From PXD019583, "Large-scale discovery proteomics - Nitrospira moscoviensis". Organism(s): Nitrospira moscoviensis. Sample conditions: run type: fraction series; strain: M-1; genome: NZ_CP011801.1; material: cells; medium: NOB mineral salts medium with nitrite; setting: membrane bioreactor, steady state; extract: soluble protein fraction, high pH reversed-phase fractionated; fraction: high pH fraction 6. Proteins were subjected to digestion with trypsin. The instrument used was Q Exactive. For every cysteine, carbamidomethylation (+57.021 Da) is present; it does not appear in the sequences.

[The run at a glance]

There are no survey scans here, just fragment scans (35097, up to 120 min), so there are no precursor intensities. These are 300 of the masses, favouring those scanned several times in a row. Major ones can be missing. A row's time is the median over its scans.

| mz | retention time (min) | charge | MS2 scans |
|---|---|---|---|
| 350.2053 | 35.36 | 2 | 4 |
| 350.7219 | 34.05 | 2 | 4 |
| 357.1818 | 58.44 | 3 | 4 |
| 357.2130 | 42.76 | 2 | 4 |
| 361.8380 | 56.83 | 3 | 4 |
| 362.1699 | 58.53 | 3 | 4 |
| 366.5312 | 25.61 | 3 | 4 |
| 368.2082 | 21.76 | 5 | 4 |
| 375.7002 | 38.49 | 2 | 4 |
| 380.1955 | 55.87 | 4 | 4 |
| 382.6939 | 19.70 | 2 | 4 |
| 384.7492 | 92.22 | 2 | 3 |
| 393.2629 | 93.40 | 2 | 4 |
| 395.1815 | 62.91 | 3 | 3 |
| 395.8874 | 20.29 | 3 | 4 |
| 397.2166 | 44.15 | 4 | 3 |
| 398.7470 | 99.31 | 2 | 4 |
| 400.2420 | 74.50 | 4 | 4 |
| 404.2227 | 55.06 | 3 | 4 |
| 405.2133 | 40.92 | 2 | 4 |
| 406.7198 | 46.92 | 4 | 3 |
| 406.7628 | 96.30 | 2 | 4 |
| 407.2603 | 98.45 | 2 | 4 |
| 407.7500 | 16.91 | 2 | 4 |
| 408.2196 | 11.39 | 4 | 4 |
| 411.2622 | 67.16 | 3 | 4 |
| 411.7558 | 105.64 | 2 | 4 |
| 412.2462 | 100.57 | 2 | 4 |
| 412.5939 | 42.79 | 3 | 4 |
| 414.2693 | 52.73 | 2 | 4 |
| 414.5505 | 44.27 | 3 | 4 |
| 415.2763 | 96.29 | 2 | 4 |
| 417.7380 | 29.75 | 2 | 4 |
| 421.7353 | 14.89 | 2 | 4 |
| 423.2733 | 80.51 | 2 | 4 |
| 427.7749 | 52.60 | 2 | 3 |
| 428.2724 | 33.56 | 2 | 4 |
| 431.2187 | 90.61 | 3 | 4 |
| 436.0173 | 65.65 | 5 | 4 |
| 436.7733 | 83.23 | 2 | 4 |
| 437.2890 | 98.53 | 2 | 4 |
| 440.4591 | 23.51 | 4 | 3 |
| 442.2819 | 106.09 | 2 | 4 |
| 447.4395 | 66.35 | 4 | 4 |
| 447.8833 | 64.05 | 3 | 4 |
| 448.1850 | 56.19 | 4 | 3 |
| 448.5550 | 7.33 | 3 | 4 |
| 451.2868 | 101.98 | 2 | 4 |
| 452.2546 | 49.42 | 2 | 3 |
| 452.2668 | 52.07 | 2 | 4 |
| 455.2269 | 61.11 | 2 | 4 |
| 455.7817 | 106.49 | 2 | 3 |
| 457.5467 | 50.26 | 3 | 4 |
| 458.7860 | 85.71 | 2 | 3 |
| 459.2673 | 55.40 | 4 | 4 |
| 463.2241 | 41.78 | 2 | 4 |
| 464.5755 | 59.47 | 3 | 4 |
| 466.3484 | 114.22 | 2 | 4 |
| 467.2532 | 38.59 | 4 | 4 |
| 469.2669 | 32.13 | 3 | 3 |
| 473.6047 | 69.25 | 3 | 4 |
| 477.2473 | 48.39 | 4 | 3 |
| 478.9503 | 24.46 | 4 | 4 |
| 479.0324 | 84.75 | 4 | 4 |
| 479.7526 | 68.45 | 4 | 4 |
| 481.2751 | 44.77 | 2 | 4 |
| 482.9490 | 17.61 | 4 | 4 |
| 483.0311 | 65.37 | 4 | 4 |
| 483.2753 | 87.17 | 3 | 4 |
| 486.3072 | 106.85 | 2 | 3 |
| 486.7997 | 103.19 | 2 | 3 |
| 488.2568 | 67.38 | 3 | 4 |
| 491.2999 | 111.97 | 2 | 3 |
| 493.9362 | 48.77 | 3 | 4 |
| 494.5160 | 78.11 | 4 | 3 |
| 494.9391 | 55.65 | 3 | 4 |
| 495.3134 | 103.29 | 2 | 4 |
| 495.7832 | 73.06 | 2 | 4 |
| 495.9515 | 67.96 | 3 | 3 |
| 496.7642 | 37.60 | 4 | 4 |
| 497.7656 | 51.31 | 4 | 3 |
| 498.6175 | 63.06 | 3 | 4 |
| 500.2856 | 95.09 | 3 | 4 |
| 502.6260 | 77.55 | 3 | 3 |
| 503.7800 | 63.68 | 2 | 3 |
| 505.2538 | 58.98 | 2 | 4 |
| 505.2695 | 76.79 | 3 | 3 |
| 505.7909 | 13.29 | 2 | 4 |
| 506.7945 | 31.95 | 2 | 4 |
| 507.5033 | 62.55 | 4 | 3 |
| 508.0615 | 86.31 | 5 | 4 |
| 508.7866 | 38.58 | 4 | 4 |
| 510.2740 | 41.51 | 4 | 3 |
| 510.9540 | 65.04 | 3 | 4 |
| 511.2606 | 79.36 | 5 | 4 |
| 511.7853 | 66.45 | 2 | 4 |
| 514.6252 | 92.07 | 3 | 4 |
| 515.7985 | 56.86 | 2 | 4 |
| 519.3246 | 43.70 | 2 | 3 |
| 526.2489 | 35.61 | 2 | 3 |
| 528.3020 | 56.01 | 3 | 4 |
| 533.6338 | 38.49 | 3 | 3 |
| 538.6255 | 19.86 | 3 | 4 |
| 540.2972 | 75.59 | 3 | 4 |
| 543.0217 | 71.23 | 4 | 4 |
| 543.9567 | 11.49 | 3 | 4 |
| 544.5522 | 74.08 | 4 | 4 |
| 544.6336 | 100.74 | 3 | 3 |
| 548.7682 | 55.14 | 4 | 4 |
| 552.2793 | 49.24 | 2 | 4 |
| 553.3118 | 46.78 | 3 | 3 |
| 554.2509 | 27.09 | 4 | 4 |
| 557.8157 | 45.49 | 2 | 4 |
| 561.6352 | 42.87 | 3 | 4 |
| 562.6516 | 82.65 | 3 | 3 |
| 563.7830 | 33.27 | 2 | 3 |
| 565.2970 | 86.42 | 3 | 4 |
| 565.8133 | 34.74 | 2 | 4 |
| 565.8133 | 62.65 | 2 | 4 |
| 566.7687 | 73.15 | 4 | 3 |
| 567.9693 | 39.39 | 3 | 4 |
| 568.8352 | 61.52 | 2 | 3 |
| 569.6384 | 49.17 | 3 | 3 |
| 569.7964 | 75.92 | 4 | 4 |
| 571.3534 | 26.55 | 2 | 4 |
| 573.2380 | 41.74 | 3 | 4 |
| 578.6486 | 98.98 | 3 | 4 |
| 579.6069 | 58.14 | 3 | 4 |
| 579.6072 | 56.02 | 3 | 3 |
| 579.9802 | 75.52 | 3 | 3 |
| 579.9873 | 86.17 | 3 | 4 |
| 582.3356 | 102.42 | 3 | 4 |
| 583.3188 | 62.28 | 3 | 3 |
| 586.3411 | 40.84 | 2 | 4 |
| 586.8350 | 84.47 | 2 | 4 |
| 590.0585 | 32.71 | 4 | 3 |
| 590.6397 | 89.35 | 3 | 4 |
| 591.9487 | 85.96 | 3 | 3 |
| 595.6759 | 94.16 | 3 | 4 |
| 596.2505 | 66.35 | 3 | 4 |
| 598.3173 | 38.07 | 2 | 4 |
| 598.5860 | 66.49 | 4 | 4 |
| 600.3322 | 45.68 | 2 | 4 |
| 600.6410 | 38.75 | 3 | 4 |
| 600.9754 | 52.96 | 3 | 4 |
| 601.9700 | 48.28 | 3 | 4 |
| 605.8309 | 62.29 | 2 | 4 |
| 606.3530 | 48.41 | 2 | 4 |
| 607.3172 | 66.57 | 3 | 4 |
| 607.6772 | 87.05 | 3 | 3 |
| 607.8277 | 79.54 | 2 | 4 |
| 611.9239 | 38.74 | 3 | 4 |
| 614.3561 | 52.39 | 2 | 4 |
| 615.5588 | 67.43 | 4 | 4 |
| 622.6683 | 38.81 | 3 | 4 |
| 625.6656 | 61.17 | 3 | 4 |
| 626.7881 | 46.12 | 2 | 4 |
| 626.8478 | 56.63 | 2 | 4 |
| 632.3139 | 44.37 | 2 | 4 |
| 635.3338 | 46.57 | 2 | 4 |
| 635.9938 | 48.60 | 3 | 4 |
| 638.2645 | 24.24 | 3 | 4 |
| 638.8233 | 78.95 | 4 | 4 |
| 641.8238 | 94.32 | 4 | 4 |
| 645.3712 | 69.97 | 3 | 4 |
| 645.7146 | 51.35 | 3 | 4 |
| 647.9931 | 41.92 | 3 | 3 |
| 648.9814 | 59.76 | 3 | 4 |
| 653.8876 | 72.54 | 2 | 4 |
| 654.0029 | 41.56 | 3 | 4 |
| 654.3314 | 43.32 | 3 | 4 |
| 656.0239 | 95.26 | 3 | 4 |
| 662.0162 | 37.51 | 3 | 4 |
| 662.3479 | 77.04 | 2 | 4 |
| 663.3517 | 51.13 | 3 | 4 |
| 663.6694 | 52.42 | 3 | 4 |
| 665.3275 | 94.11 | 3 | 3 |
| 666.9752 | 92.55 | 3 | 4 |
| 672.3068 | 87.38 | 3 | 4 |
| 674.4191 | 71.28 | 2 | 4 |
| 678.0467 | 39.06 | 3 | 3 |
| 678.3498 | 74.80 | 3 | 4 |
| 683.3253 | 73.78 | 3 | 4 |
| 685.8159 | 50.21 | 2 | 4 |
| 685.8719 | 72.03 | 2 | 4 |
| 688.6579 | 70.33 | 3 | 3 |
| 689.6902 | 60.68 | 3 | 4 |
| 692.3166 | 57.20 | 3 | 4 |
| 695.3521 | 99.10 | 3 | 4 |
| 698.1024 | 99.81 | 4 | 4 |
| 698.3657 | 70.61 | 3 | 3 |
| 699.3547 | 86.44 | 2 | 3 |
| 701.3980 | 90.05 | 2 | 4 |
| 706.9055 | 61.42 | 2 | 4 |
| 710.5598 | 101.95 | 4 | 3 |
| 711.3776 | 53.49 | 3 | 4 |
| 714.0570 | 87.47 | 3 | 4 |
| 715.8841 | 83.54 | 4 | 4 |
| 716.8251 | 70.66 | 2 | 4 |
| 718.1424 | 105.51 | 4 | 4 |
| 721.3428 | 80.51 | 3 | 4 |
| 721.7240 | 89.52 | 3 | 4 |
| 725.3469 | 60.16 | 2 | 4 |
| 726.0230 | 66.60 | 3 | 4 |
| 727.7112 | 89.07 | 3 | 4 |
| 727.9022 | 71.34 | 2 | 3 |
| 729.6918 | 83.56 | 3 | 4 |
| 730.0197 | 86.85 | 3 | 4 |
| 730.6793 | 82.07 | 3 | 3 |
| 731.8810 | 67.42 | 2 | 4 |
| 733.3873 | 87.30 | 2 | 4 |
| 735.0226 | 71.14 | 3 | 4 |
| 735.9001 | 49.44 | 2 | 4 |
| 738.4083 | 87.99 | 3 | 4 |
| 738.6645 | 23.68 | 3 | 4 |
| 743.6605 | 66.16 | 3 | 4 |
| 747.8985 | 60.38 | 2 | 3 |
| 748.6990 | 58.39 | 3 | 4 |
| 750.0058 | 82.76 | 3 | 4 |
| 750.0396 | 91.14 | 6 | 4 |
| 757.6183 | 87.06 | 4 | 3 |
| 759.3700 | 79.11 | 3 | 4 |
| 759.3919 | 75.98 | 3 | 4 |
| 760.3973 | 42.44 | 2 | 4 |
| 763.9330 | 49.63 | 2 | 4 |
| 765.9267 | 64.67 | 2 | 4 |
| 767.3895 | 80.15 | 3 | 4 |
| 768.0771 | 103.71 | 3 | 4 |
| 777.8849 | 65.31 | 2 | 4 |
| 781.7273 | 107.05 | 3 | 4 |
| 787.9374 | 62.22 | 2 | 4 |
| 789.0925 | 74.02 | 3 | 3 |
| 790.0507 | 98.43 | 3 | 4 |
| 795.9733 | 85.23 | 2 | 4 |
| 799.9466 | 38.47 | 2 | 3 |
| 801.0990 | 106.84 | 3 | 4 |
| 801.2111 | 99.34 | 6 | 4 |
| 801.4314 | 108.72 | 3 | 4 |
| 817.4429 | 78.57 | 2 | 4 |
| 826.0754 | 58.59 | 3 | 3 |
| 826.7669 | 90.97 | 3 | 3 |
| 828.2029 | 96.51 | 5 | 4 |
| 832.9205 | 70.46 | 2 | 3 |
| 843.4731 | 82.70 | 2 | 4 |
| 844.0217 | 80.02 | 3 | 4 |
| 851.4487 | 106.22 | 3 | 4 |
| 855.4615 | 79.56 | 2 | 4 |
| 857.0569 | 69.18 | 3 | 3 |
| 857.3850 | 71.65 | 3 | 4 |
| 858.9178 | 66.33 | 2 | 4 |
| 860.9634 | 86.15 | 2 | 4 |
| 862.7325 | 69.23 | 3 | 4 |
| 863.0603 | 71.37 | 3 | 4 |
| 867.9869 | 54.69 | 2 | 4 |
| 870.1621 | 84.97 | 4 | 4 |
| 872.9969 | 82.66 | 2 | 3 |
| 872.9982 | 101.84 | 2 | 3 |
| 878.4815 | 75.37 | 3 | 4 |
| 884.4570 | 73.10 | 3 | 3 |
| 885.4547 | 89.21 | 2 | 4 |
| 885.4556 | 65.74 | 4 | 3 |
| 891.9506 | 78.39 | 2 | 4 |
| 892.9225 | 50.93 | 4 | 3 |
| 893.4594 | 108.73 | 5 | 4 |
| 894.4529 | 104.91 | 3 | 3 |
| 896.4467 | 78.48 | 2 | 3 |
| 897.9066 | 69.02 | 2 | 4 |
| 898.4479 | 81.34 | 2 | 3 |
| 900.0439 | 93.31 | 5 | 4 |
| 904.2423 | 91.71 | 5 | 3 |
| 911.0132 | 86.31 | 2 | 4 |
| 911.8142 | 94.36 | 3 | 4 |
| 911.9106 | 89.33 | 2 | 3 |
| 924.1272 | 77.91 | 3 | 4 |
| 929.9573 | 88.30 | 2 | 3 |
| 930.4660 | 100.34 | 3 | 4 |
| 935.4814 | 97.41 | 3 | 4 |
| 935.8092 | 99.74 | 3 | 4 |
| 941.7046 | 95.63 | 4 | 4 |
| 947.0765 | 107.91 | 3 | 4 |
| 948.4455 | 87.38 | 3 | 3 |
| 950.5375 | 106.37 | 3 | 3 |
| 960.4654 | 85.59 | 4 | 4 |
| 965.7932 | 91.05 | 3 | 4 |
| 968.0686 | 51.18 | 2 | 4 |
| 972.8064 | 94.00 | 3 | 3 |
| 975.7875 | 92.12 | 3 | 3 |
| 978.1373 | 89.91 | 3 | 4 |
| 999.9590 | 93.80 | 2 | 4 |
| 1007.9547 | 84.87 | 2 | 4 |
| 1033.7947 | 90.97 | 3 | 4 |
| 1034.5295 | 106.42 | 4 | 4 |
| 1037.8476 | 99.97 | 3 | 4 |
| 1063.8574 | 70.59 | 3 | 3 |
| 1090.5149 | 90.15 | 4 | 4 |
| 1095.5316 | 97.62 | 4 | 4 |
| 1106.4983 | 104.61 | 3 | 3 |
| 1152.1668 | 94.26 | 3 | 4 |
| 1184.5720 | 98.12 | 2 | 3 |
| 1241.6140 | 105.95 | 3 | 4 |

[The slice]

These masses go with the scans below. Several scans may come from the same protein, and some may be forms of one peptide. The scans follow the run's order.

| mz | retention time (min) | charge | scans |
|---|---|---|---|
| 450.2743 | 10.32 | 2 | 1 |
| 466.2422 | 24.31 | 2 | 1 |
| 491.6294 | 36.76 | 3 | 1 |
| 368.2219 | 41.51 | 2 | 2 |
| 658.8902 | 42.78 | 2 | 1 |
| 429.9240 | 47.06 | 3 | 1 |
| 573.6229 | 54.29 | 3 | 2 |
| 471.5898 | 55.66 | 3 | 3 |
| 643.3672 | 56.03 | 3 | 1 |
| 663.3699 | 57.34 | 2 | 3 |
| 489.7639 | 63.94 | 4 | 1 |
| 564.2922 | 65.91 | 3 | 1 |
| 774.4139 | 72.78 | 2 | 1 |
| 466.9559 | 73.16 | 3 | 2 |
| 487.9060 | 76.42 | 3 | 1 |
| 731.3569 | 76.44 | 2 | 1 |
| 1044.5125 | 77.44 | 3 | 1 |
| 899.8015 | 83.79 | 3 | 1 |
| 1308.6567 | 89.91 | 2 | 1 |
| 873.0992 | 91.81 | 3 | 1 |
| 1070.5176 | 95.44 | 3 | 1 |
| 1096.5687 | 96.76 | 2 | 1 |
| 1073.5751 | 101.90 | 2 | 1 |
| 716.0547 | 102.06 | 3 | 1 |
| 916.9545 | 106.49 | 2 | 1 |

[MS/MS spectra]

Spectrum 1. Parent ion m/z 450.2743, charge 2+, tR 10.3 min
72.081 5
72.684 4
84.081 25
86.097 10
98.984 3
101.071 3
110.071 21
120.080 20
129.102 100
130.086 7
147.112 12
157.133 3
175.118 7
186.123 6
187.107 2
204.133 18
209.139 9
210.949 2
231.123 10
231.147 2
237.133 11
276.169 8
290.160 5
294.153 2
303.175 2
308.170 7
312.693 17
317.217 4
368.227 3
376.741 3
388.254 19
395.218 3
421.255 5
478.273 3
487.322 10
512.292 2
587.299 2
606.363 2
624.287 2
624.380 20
Ranking:
1. FKHVALGK - 0.99
Protein: Dihydrolipoyl dehydrogenase (lpd, A0A0K2GBB3)
Peak annotations: 72.08 is imm(V) | 84.08 is imm(K-NH3) | 86.10 is imm(L/I) | 110.07 is imm(H) | 120.08 is imm(F) | 129.10 is y1-H2O | 130.09 is y1-NH3 | 147.11 is y1 | 186.12 is y2-H2O | 187.11 is y2-NH3 | 204.13 is y2 | 209.14 is internal-HV-CO | 237.13 is internal-HV | 276.17 is b2 | 308.17 is internal-HVA | 312.69 is y6²⁺ | 317.22 is y3 | 368.23 is y7-NH3²⁺ | 376.74 is y7²⁺ | 388.25 is y4 | 395.22 is b3-H2O | 421.26 is internal-HVAL | 487.32 is y5 | 512.29 is b4 | 624.38 is y6

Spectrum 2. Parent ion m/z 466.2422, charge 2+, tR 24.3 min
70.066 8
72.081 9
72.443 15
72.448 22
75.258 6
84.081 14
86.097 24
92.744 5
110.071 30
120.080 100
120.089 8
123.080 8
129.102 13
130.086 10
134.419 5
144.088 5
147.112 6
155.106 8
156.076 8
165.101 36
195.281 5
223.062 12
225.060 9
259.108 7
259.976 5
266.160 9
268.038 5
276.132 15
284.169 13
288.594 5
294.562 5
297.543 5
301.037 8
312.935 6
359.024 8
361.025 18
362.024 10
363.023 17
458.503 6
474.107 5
Ranking:
1. FQLQMHK - 0.90
Protein: 7-carboxy-7-deazaguanine synthase (queE, A0A0K2G6P4)
Peak annotations: 84.08 is imm(K-NH3) | 86.10 is imm(L/I) | 110.07 is imm(H) | 120.08 is imm(F) | 129.10 is y1-H2O | 130.09 is y1-NH3 | 147.11 is y1 | 259.11 is b2-NH3 | 266.16 is y2-H2O | 276.13 is b2 | 284.17 is y2

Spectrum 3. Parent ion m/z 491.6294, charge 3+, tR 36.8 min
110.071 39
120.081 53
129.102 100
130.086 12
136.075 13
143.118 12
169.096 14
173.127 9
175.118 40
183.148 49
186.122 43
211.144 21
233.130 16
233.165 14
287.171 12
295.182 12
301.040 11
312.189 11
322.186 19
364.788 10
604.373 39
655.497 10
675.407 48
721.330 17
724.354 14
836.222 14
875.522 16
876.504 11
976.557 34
Ranking:
1. GKTPLTSIATSLKR - 0.90
Protein: HTH HARE-type domain-containing protein (NITMOv2_0042, A0A0K2G697)
Peak annotations: 169.10 is b2-NH3 | 175.12 is y1 | 186.12 is b2 | 287.17 is b3 | 312.19 is internal-TPL | 604.37 is y5 | 675.41 is y6 | 875.52 is y8 | 976.56 is y9

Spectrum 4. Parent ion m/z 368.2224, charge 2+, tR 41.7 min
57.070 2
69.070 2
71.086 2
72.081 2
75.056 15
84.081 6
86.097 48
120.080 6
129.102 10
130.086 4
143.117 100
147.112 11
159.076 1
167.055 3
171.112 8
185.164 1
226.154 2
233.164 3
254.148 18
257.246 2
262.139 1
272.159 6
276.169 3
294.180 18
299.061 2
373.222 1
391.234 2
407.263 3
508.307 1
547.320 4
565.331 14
Ranking:
1. GIGTLFK - 0.99
Protein: Dihydrolipoyl dehydrogenase (lpd, A0A0K2GBB3)
Peak annotations: 84.08 is imm(K-NH3) | 86.10 is imm(L/I) | 120.08 is imm(F) | 129.10 is y1-H2O | 130.09 is y1-NH3 | 143.12 is a2 | 147.11 is y1 | 159.08 is internal-GT | 171.11 is b2 | 254.15 is internal-IGT-H2O | 272.16 is internal-IGT | 276.17 is y2-H2O | 294.18 is y2 | 407.26 is y3 | 508.31 is y4 | 547.32 is y5-H2O | 565.33 is y5

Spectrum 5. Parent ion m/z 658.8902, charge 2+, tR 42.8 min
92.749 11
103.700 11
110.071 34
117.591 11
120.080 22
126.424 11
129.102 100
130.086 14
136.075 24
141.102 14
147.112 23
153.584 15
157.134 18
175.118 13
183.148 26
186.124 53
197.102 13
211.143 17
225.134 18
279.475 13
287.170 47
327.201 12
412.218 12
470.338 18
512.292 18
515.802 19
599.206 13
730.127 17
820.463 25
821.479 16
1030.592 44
Relative to scan 3, the neutral mass is about 156.10 Da lighter. The peaks in common include scan 3's b2 and b3. Shifted by that mass: that scan's y9 to 820.46 (y8 here).
Ranking:
1. GKTPLTSIATSLK - 0.75
2. something unlisted - 0.25
Protein: HTH HARE-type domain-containing protein (NITMOv2_0042, A0A0K2G697), if the peptide is right
Peak annotations: 129.10 is y1-H2O | 130.09 is y1-NH3 | 147.11 is y1 | 186.12 is b2 | 287.17 is b3 | 327.20 is internal-KTP | 515.80 is y10²⁺ | 820.46 is y8

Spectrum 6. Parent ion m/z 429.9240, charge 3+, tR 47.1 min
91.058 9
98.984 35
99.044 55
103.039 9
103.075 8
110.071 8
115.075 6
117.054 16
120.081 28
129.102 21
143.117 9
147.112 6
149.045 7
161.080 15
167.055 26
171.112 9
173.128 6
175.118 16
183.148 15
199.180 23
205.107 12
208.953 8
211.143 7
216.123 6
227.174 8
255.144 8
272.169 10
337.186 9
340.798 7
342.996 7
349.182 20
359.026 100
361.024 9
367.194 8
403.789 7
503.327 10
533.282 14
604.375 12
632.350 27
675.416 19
Relative to scan 3, this peptide measures about 185.12 Da lighter. Recurring here: that scan's y1, y5 and y6.
Ranking:
1. TPLTSIATSLKR - 0.90
Protein: HTH HARE-type domain-containing protein (NITMOv2_0042, A0A0K2G697)
Peak annotations: 171.11 is a2 | 175.12 is y1 | 503.33 is y4 | 604.38 is y5 | 675.42 is y6

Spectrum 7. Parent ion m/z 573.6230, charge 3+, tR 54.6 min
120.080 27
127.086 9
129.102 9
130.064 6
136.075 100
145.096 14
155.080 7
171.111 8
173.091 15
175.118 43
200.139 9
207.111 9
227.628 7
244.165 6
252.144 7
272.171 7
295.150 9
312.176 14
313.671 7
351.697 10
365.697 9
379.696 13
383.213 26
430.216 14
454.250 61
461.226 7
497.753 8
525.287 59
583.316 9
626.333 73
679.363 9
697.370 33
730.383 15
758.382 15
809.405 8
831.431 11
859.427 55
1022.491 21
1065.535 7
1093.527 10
Ranking:
1. TPDRLFEYATAAAHR - 0.99
Protein: N5-carboxyaminoimidazole ribonucleotide mutase (purE, A0A0K2GI72)
Peak annotations: 120.08 is imm(F) | 136.08 is imm(Y) | 145.10 is internal-AT-CO | 155.08 is internal-AT-H2O | 171.11 is a2 | 173.09 is internal-AT | 175.12 is y1 | 227.63 is y4²⁺ | 295.15 is y2-NH3 | 312.18 is y2 | 313.67 is y6²⁺ | 365.70 is b6²⁺ | 383.21 is y3 | 430.22 is b7²⁺ | 454.25 is y4 | 525.29 is y5 | 583.32 is b5 | 626.33 is y6 | 679.36 is y7-H2O | 697.37 is y7 | 730.38 is b6 | 758.38 is internal-PDRLFE | 809.41 is y14²⁺ | 831.43 is a7 | 859.43 is b7 | 1022.49 is b8 | 1065.54 is a9 | 1093.53 is b9

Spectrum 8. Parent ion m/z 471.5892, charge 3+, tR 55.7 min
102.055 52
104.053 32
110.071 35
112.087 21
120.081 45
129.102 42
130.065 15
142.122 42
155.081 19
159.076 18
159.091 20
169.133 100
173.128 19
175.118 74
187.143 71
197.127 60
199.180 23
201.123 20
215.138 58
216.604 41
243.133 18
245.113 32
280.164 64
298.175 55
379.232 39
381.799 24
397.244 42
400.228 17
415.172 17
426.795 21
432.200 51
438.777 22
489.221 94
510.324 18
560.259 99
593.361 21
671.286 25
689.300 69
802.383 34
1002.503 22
Ranking:
1. LTPVTVIEAGPCR - 0.99
Protein: Large ribosomal subunit protein uL3 (rplC, A0A0K2G9U3)
Peak annotations: 102.06 is imm(E) | 112.09 is imm(R-NH3) | 155.08 is internal-GP | 173.13 is internal-VT-CO | 175.12 is y1 | 187.14 is a2 | 197.13 is b2-H2O | 201.12 is internal-VT | 215.14 is b2 | 216.60 is y3²⁺ | 243.13 is internal-IE | 245.11 is y4²⁺ | 280.16 is internal-TPV-H2O | 298.18 is internal-TPV | 397.24 is internal-PVTV | 415.17 is y3-NH3 | 432.20 is y3 | 489.22 is y4 | 510.32 is internal-PVTVI | 560.26 is y5 | 593.36 is b6-H2O | 671.29 is y6-H2O | 689.30 is y6 | 802.38 is y7 | 1002.50 is y9

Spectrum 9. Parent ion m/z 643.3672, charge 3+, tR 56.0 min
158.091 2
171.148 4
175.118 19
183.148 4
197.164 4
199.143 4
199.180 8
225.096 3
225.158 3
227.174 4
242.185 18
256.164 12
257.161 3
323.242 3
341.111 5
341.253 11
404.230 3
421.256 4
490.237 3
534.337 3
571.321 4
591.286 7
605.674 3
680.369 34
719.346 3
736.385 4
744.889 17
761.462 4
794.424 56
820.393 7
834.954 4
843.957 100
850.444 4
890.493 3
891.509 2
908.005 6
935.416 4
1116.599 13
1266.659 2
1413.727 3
Ranking:
1. LKVVESRPEENLLFVR - 0.99
Protein: Large ribosomal subunit protein uL3 (rplC, A0A0K2G9U3)
Peak annotations: 158.09 is y1-NH3 | 171.15 is internal-VV-CO | 175.12 is y1 | 199.14 is internal-VV | 199.18 is internal-LL-CO | 225.16 is b2-NH3 | 227.17 is internal-LL | 242.19 is b2 | 257.16 is y2-NH3 | 323.24 is b3-H2O | 341.25 is b3 | 404.23 is y3-NH3 | 421.26 is y3 | 534.34 is y4 | 605.67 is y15³⁺ | 680.37 is y11²⁺ | 744.89 is y12²⁺ | 761.46 is y6 | 794.42 is y13²⁺ | 834.95 is y14-H2O²⁺ | 843.96 is y14²⁺ | 908.01 is y15²⁺ | 1116.60 is y9

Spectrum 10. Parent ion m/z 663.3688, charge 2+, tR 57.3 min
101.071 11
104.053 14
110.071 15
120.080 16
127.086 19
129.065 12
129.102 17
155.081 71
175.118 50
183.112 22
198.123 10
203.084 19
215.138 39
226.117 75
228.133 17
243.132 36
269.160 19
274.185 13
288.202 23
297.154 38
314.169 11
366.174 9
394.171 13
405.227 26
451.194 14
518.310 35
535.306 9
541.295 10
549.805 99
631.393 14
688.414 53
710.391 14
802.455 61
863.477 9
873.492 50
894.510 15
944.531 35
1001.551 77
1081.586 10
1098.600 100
Ranking:
1. GAVPGAANGLIMVR - 0.99
Protein: Large ribosomal subunit protein uL3 (rplC, A0A0K2G9U3)
Peak annotations: 101.07 is a2 | 104.05 is imm(M) | 127.09 is internal-PG-CO | 129.07 is b2 | 155.08 is internal-PG | 175.12 is y1 | 226.12 is internal-PGA | 228.13 is b3 | 274.19 is y2 | 297.15 is internal-PGAA | 405.23 is y3 | 518.31 is y4 | 541.30 is y11-NH3²⁺ | 549.81 is y11²⁺ | 631.39 is y5 | 688.41 is y6 | 802.46 is y7 | 873.49 is y8 | 944.53 is y9 | 1001.55 is y10 | 1081.59 is y11-NH3 | 1098.60 is y11

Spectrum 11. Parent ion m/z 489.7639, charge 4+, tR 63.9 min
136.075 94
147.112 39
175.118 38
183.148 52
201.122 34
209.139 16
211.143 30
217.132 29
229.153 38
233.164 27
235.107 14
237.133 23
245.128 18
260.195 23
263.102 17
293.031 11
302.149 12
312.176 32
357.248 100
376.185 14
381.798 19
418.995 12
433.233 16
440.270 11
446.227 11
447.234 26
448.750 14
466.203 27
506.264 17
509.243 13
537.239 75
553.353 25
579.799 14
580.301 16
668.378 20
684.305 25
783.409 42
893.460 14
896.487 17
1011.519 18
Ranking:
1. YDKHHLVPFGEYIPLK - 0.90
Protein: Apolipoprotein N-acyltransferase (lnt, A0A0K2GCV3)
Peak annotations: 136.08 is imm(Y) | 147.11 is y1 | 260.20 is y2 | 302.15 is internal-PFG | 357.25 is y3 | 447.23 is b7²⁺ | 893.46 is b7
Likely co-fragmented peptide: HVDNAFLFDIDDLKHR, charge 4, m/z 489.50; its peaks: 175.12 is y1 | 237.13 is b2 | 312.18 is y2 | 440.27 is y3 | 466.20 is b4 | 537.24 is b5 | 553.35 is y4 | 668.38 is y5 | 684.31 is b6 | 783.41 is y6 | 896.49 is y7 | 1011.52 is y8

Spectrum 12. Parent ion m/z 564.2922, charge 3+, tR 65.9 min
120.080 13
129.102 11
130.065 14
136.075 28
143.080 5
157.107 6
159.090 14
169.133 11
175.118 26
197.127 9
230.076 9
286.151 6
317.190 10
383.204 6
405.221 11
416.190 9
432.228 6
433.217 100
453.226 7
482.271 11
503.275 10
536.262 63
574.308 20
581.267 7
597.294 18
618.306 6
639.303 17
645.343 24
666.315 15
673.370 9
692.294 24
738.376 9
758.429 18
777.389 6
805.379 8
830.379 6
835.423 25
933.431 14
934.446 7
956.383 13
Ranking:
1. ERDYQLQLAAWAAR - 0.99
Protein: Apolipoprotein N-acyltransferase (lnt, A0A0K2GCV3)
Peak annotations: 136.08 is imm(Y) | 157.11 is y1-H2O | 159.09 is imm(W) | 175.12 is y1 | 286.15 is b2 | 317.19 is y3 | 503.28 is y4 | 574.31 is y5 | 645.34 is y6 | 692.29 is b5 | 758.43 is y7 | 777.39 is a6 | 805.38 is b6 | 933.43 is b7
Likely co-fragmented peptide: REPVDCTPVWFMR, charge 3, m/z 564.94; its peaks: 383.20 is b3 | 453.23 is y3 | 482.27 is b4 | 597.29 is b5 | 639.30 is y4 | 738.38 is y5 | 835.42 is y6

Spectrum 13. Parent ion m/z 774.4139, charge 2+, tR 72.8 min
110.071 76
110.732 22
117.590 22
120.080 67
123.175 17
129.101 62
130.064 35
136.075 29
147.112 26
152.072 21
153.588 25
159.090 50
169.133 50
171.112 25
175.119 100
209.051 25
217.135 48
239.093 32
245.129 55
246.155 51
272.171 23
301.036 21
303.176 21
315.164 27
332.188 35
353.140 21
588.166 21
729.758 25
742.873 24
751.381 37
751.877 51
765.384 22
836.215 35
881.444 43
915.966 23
Ranking: no peptide assigned

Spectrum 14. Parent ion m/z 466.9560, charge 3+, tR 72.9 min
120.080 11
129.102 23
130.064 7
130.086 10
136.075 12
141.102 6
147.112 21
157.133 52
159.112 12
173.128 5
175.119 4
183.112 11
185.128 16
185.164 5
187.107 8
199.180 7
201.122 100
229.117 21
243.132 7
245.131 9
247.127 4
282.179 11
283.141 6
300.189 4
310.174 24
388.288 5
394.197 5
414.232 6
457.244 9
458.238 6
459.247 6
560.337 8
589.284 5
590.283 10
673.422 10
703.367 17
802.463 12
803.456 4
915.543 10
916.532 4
Ranking:
1. ALLSVIELGDKLK - 0.99
Protein: Dihydrolipoyl dehydrogenase (lpd, A0A0K2GBB3)
Peak annotations: 129.10 is y1-H2O | 130.09 is y1-NH3 | 147.11 is y1 | 157.13 is a2 | 185.13 is b2 | 282.18 is internal-LSV-H2O | 300.19 is internal-LSV | 388.29 is y3 | 414.23 is internal-LGDK | 560.34 is y5 | 673.42 is y6 | 802.46 is y7 | 915.54 is y8

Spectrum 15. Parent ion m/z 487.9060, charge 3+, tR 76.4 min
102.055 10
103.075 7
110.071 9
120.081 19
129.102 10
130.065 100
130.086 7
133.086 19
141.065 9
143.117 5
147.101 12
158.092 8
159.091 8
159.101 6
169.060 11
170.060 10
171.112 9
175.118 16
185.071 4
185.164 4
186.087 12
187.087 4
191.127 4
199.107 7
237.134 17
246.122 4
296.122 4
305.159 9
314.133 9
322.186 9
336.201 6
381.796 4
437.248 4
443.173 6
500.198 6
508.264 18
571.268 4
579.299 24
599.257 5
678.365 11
Ranking:
1. ANPTDEGVVAWFR - 0.99
Protein: DUF5069 domain-containing protein (NITMOv2_2389, A0A0K2GD62)
Peak annotations: 102.06 is imm(E) | 120.08 is imm(F) | 158.09 is a2 | 159.09 is imm(W) | 169.06 is b2-NH3 | 175.12 is y1 | 186.09 is b2 | 246.12 is y3-NH3²⁺ | 296.12 is internal-PTD-H2O | 305.16 is y2-NH3 | 314.13 is internal-PTD | 322.19 is y2 | 443.17 is internal-PTDE | 500.20 is internal-PTDEG | 508.26 is y3 | 579.30 is y4 | 678.37 is y5

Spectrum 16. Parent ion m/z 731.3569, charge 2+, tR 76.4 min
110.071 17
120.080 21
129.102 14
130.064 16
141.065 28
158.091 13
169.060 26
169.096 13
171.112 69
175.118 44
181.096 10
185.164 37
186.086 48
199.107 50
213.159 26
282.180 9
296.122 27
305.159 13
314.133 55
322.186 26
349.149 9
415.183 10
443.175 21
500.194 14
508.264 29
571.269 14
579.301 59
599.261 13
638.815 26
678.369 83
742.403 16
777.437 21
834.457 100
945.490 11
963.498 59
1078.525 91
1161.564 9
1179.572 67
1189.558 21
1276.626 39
Same neutral mass as scan 15, in a different charge state and at about the same time. The peaks in common include that scan's b2, y1, y2, y3, y4 and y5.
Ranking:
1. ANPTDEGVVAWFR - 0.99
Protein: DUF5069 domain-containing protein (NITMOv2_2389, A0A0K2GD62)
Peak annotations: 120.08 is imm(F) | 158.09 is a2 | 169.06 is b2-NH3 | 171.11 is internal-VA | 175.12 is y1 | 181.10 is internal-PT-H2O | 186.09 is b2 | 199.11 is internal-PT | 296.12 is internal-PTD-H2O | 305.16 is y2-NH3 | 314.13 is internal-PTD | 322.19 is y2 | 443.18 is internal-PTDE | 500.19 is internal-PTDEG | 508.26 is y3 | 579.30 is y4 | 599.26 is internal-PTDEGV | 638.82 is y11²⁺ | 678.37 is y5 | 777.44 is y6 | 834.46 is y7 | 945.49 is y8-H2O | 963.50 is y8 | 1078.53 is y9 | 1161.56 is y10-H2O | 1179.57 is y10 | 1276.63 is y11

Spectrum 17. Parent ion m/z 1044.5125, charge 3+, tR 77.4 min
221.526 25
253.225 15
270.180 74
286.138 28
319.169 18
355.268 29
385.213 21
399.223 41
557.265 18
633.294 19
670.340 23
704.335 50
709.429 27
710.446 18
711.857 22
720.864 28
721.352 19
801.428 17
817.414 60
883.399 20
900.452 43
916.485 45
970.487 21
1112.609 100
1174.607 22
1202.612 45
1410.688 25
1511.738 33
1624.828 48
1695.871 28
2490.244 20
Ranking:
1. RLDLTQEQFAHTVGVTYSTVNHWENGK picked at isotope +1 - 0.60
2. something unlisted - 0.40
Protein: HTH cro/C1-type domain-containing protein (NITMOv2_2949, A0A0K2GER5), if the peptide is right
Peak annotations: 385.21 is b3 | 633.29 is y5 | 670.34 is b11²⁺ | 711.86 is b12-H2O²⁺ | 720.86 is b12²⁺ | 1202.61 is b10 | 1695.87 is b15

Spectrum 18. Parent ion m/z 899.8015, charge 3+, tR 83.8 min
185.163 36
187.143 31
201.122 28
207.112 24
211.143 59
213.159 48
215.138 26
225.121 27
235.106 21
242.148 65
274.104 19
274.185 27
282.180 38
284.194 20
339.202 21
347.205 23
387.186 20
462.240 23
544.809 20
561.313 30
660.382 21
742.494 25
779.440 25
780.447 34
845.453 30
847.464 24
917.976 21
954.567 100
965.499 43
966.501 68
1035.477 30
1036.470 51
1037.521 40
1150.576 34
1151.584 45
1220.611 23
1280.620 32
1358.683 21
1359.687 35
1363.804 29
Ranking:
1. AYGCPLVEVTGGEPLAQPDAAALLKR picked at isotope +1 - 0.60
2. something unlisted - 0.40
Protein: 7-carboxy-7-deazaguanine synthase (queE, A0A0K2G6P4), if the peptide is right
Peak annotations: 207.11 is a2 | 235.11 is b2 | 742.49 is y7 | 845.45 is y17-H2O²⁺ | 954.57 is y9 | 1363.80 is y13

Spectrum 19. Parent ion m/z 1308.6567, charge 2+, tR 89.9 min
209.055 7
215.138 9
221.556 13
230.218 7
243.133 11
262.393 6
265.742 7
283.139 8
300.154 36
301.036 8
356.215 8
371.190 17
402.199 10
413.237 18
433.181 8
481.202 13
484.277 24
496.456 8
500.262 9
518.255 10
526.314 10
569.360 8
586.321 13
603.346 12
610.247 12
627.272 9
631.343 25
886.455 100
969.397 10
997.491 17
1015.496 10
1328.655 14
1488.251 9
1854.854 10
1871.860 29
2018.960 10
Ranking:
1. GLEILAFPANNFGQQEPGTNQEIK picked at isotope +1 - 0.90
Protein: Glutathione peroxidase (gpo, A0A0K2GAD2)
Peak annotations: 215.14 is internal-LE-CO | 243.13 is internal-LE | 283.14 is internal-PAN | 300.15 is b3 | 356.22 is internal-LEI | 371.19 is internal-QEI | 413.24 is b4 | 433.18 is internal-NNFG | 500.26 is y4-NH3 | 526.31 is b5 | 627.27 is internal-PGTNQE | 631.34 is y5 | 886.46 is y8 | 997.49 is y9-H2O | 1015.50 is y9 | 1328.66 is y12 | 1854.85 is y17-NH3 | 1871.86 is y17 | 2018.96 is y18

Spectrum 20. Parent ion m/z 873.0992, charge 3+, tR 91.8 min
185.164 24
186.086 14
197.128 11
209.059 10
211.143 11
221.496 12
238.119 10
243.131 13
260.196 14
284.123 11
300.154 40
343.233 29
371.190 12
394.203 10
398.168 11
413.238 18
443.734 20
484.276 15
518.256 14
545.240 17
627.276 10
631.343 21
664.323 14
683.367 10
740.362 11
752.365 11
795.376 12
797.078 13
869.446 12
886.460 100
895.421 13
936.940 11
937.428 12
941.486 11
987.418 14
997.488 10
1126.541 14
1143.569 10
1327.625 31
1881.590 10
Ranking:
1. GLEILAFPAN(deam)NFGQQEPGTNQEIK picked at isotope +1 - 0.60
2. GLEILAFPANN(deam)FGQQEPGTNQEIK picked at isotope +1 - 0.25
3. something unlisted - 0.15
Protein: Glutathione peroxidase (gpo, A0A0K2GAD2)
Peak annotations (first sequence): 186.09 is internal-GQ | 243.13 is internal-LE | 260.20 is y2 | 284.12 is internal-PAN(deam) | 300.15 is b3 | 371.19 is internal-QEI | 398.17 is internal-PAN(deam)N | 413.24 is b4 | 443.73 is y8²⁺ | 631.34 is y5 | 795.38 is y14²⁺ | 869.45 is y8-NH3 | 886.46 is y8 | 936.94 is y17²⁺ | 997.49 is y9-H2O | 1126.54 is y10-NH3 | 1143.57 is y10

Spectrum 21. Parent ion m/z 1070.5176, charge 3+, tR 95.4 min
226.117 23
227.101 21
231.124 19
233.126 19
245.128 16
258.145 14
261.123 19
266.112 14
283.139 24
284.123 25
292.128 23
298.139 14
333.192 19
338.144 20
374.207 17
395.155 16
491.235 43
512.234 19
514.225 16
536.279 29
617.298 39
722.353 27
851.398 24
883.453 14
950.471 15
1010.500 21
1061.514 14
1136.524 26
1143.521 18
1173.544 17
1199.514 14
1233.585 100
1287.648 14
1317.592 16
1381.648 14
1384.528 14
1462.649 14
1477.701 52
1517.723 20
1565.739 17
Ranking:
1. GADKHPLYQYLTEQSPFPGEVEWNFQK picked at isotope +1 - 0.90
Protein: Glutathione peroxidase (gpo, A0A0K2GAD2)
Peak annotations: 245.13 is internal-PF | 258.15 is y2-NH3 | 266.11 is internal-PGE-H2O | 284.12 is internal-PGE | 292.13 is internal-YQ | 374.21 is internal-PLY | 491.24 is b5-H2O | 512.23 is internal-PGEVE | 536.28 is y4 | 617.30 is y10²⁺ | 722.35 is y5 | 851.40 is y6 | 950.47 is y7 | 1010.50 is b9 | 1061.51 is y8-H2O | 1136.52 is y9 | 1173.54 is b10 | 1233.59 is y10 | 1477.70 is y12

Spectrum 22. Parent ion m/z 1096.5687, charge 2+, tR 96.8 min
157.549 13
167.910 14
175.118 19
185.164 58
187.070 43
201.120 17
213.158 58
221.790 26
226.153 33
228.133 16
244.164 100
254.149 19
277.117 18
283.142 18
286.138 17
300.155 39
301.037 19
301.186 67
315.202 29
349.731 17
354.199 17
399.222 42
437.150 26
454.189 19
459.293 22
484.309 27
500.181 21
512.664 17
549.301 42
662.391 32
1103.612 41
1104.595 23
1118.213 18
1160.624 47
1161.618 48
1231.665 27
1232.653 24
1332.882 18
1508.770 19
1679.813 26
Ranking:
1. LVEGIGDFEAGPGSTVLSFAPK picked at isotope +1 - 0.90
Protein: Apolipoprotein N-acyltransferase (lnt, A0A0K2GCV3)
Peak annotations: 185.16 is a2 | 187.07 is internal-EG | 201.12 is internal-TV | 213.16 is b2 | 226.15 is y2-H2O | 228.13 is internal-GIG | 244.16 is y2 | 277.12 is internal-FE | 286.14 is internal-VEG | 300.16 is internal-EGI | 315.20 is y3 | 399.22 is b4 | 549.30 is y5 | 662.39 is y6 | 1103.61 is y11 | 1160.62 is y12 | 1161.62 is y12 13C | 1231.67 is y13 | 1679.81 is y17

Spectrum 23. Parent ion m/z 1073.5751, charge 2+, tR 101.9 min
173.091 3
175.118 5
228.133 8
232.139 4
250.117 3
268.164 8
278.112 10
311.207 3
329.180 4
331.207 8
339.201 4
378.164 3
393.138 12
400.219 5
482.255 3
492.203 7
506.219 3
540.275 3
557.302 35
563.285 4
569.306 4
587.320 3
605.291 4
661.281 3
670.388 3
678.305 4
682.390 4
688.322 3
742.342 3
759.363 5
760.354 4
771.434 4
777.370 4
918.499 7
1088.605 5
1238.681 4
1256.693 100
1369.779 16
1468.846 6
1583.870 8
Ranking:
1. ATINYDVIPAGIFTIPEVGR - 0.99
Protein: Dihydrolipoyl dehydrogenase (lpd, A0A0K2GBB3)
Peak annotations: 173.09 is b2 | 175.12 is y1 | 228.13 is internal-IN | 232.14 is y2 | 250.12 is internal-NY-CO | 268.16 is b3-H2O | 278.11 is internal-NY | 329.18 is internal-TIN | 331.21 is y3 | 339.20 is internal-IPAG | 378.16 is internal-YDV | 393.14 is internal-NYD | 400.22 is b4 | 492.20 is internal-NYDV | 506.22 is internal-INYD | 540.28 is y5-NH3 | 557.30 is y5 | 563.29 is b5 | 587.32 is internal-PAGIFT | 661.28 is b6-NH3 | 670.39 is y6 | 678.31 is b6 | 759.36 is b7-H2O | 760.35 is b7-NH3 | 771.43 is y7 | 777.37 is b7 | 918.50 is y8 | 1088.61 is y10 | 1238.68 is y12-H2O | 1256.69 is y12 | 1369.78 is y13 | 1468.85 is y14 | 1583.87 is y15

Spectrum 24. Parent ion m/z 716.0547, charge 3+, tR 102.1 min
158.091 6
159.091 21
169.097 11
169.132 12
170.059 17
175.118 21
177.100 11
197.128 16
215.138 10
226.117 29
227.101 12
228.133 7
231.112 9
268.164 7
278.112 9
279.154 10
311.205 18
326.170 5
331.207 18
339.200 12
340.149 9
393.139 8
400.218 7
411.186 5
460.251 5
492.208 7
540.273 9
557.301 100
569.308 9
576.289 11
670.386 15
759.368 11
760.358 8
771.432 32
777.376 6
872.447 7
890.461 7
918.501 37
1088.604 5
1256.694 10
The same neutral mass as scan 23, in a different charge state and at about the same time. Recurring here: scan 23's y1, y3, y5, y6, y7, y8, y10 and y12.
Ranking:
1. ATINYDVIPAGIFTIPEVGR - 0.99
Protein: Dihydrolipoyl dehydrogenase (lpd, A0A0K2GBB3)
Peak annotations: 158.09 is y1-NH3 | 169.10 is internal-PA | 175.12 is y1 | 197.13 is internal-TI-H2O | 215.14 is internal-TI | 226.12 is internal-PAG | 227.10 is internal-PE | 228.13 is internal-IN | 268.16 is b3-H2O | 278.11 is internal-NY | 279.15 is y5²⁺ | 326.17 is internal-PEV | 331.21 is y3 | 339.20 is internal-IPAG | 393.14 is internal-NYD | 400.22 is b4 | 460.25 is y4 | 492.21 is internal-NYDV | 540.27 is y5-NH3 | 557.30 is y5 | 670.39 is y6 | 759.37 is b7-H2O | 771.43 is y7 | 777.38 is b7 | 872.45 is b8-H2O | 890.46 is b8 | 918.50 is y8 | 1088.60 is y10 | 1256.69 is y12

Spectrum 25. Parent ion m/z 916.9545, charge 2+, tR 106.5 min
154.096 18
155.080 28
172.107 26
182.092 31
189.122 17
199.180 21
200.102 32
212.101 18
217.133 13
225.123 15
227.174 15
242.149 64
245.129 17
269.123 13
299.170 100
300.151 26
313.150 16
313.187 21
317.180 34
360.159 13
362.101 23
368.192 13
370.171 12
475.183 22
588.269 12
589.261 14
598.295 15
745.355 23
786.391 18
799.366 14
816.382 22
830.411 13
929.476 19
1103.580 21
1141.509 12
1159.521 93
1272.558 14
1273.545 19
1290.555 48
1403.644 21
Ranking:
1. VGPNTFEALDDMLIQAV - 0.99
Protein: HTH HARE-type domain-containing protein (NITMOv2_0042, A0A0K2G697)
Peak annotations: 189.12 is y2 | 269.12 is internal-GPN | 299.17 is y3-H2O | 300.15 is y3-NH3 | 313.15 is internal-PNT | 313.19 is internal-IQA | 317.18 is y3 | 360.16 is internal-DML | 362.10 is internal-DDM | 368.19 is b4 | 370.17 is internal-GPNT | 475.18 is internal-LDDM | 589.26 is internal-PNTFE | 598.30 is b6-H2O | 745.36 is b7 | 799.37 is b8-NH3 | 816.38 is b8 | 929.48 is b9 | 1141.51 is b11-H2O | 1159.52 is b11 | 1272.56 is b12-H2O | 1273.55 is b12-NH3 | 1290.56 is b12 | 1403.64 is b13

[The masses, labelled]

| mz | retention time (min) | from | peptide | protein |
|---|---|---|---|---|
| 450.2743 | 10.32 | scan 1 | FKHVALGK | lpd |
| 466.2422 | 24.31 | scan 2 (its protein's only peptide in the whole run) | FQLQMHK | queE (rests on one peptide) |
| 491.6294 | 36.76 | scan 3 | GKTPLTSIATSLKR | HTH HARE-type domain-containing protein (A0A0K2G697) |
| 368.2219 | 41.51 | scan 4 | GIGTLFK | lpd |
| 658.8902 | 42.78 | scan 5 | GKTPLTSIATSLK (uncertain) | HTH HARE-type domain-containing protein (A0A0K2G697), if the peptide is right |
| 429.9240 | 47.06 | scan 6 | TPLTSIATSLKR | HTH HARE-type domain-containing protein (A0A0K2G697) |
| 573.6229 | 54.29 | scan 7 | TPDRLFEYATAAAHR | purE |
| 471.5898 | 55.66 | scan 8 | LTPVTVIEAGPCR | rplC |
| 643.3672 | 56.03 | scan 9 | LKVVESRPEENLLFVR | rplC |
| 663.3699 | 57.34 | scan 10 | GAVPGAANGLIMVR | rplC |
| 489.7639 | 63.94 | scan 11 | YDKHHLVPFGEYIPLK | lnt |
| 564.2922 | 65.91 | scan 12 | ERDYQLQLAAWAAR | lnt |
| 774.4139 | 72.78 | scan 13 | not assigned | - |
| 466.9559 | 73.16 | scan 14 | ALLSVIELGDKLK | lpd |
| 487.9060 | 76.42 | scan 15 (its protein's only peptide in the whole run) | ANPTDEGVVAWFR | DUF5069 domain-containing protein (A0A0K2GD62) (rests on one peptide) |
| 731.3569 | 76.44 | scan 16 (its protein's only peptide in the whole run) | ANPTDEGVVAWFR | DUF5069 domain-containing protein (A0A0K2GD62) (rests on one peptide) |
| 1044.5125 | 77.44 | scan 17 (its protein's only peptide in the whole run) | RLDLTQEQFAHTVGVTYSTVNHWENGK picked at isotope +1 (uncertain) | HTH cro/C1-type domain-containing protein (A0A0K2GER5), if the peptide is right (rests on one peptide) |
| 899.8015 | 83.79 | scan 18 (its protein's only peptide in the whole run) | AYGCPLVEVTGGEPLAQPDAAALLKR picked at isotope +1 (uncertain) | queE, if the peptide is right (rests on one peptide) |
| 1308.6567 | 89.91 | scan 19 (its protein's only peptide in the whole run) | GLEILAFPANNFGQQEPGTNQEIK picked at isotope +1 | gpo (rests on one peptide) |
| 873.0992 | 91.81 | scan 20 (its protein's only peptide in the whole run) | GLEILAFPAN(deam)NFGQQEPGTNQEIK picked at isotope +1 (uncertain) | gpo (rests on one peptide) |
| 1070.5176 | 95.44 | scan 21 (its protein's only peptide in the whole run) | GADKHPLYQYLTEQSPFPGEVEWNFQK picked at isotope +1 | gpo (rests on one peptide) |
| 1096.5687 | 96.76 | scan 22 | LVEGIGDFEAGPGSTVLSFAPK picked at isotope +1 | lnt |
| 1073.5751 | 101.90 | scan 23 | ATINYDVIPAGIFTIPEVGR | lpd |
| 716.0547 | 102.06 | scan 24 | ATINYDVIPAGIFTIPEVGR | lpd |
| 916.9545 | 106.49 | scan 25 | VGPNTFEALDDMLIQAV | HTH HARE-type domain-containing protein (A0A0K2G697) |

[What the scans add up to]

- Scans 1, 4, 14, 23 and 24: 4 peptides of Dihydrolipoyl dehydrogenase (lpd, A0A0K2GBB3). These scans cover residues 52-64, 98-104, 336-355 and 383-390 of its 477 residues.
- Scans 3, 6 and 25: 3 peptides of HTH HARE-type domain-containing protein (NITMOv2_0042, A0A0K2G697). These scans cover residues 134-147 and 154-170 of its 170 residues. Scan 5 may belong here too.
- Scans 8, 9 and 10: 3 peptides of Large ribosomal subunit protein uL3 (rplC, A0A0K2G9U3). These scans cover residues 21-33 and 172-201 of its 206 residues.
- Scans 11, 12 and 22: 3 peptides of Apolipoprotein N-acyltransferase (lnt, A0A0K2GCV3). These scans cover residues 288-301, 340-355 and 365-386 of its 537 residues.
- Scans 19, 20 and 21: 2 peptides of Glutathione peroxidase (gpo, A0A0K2GAD2). These scans cover residues 91-114 and 135-161 of its 196 residues.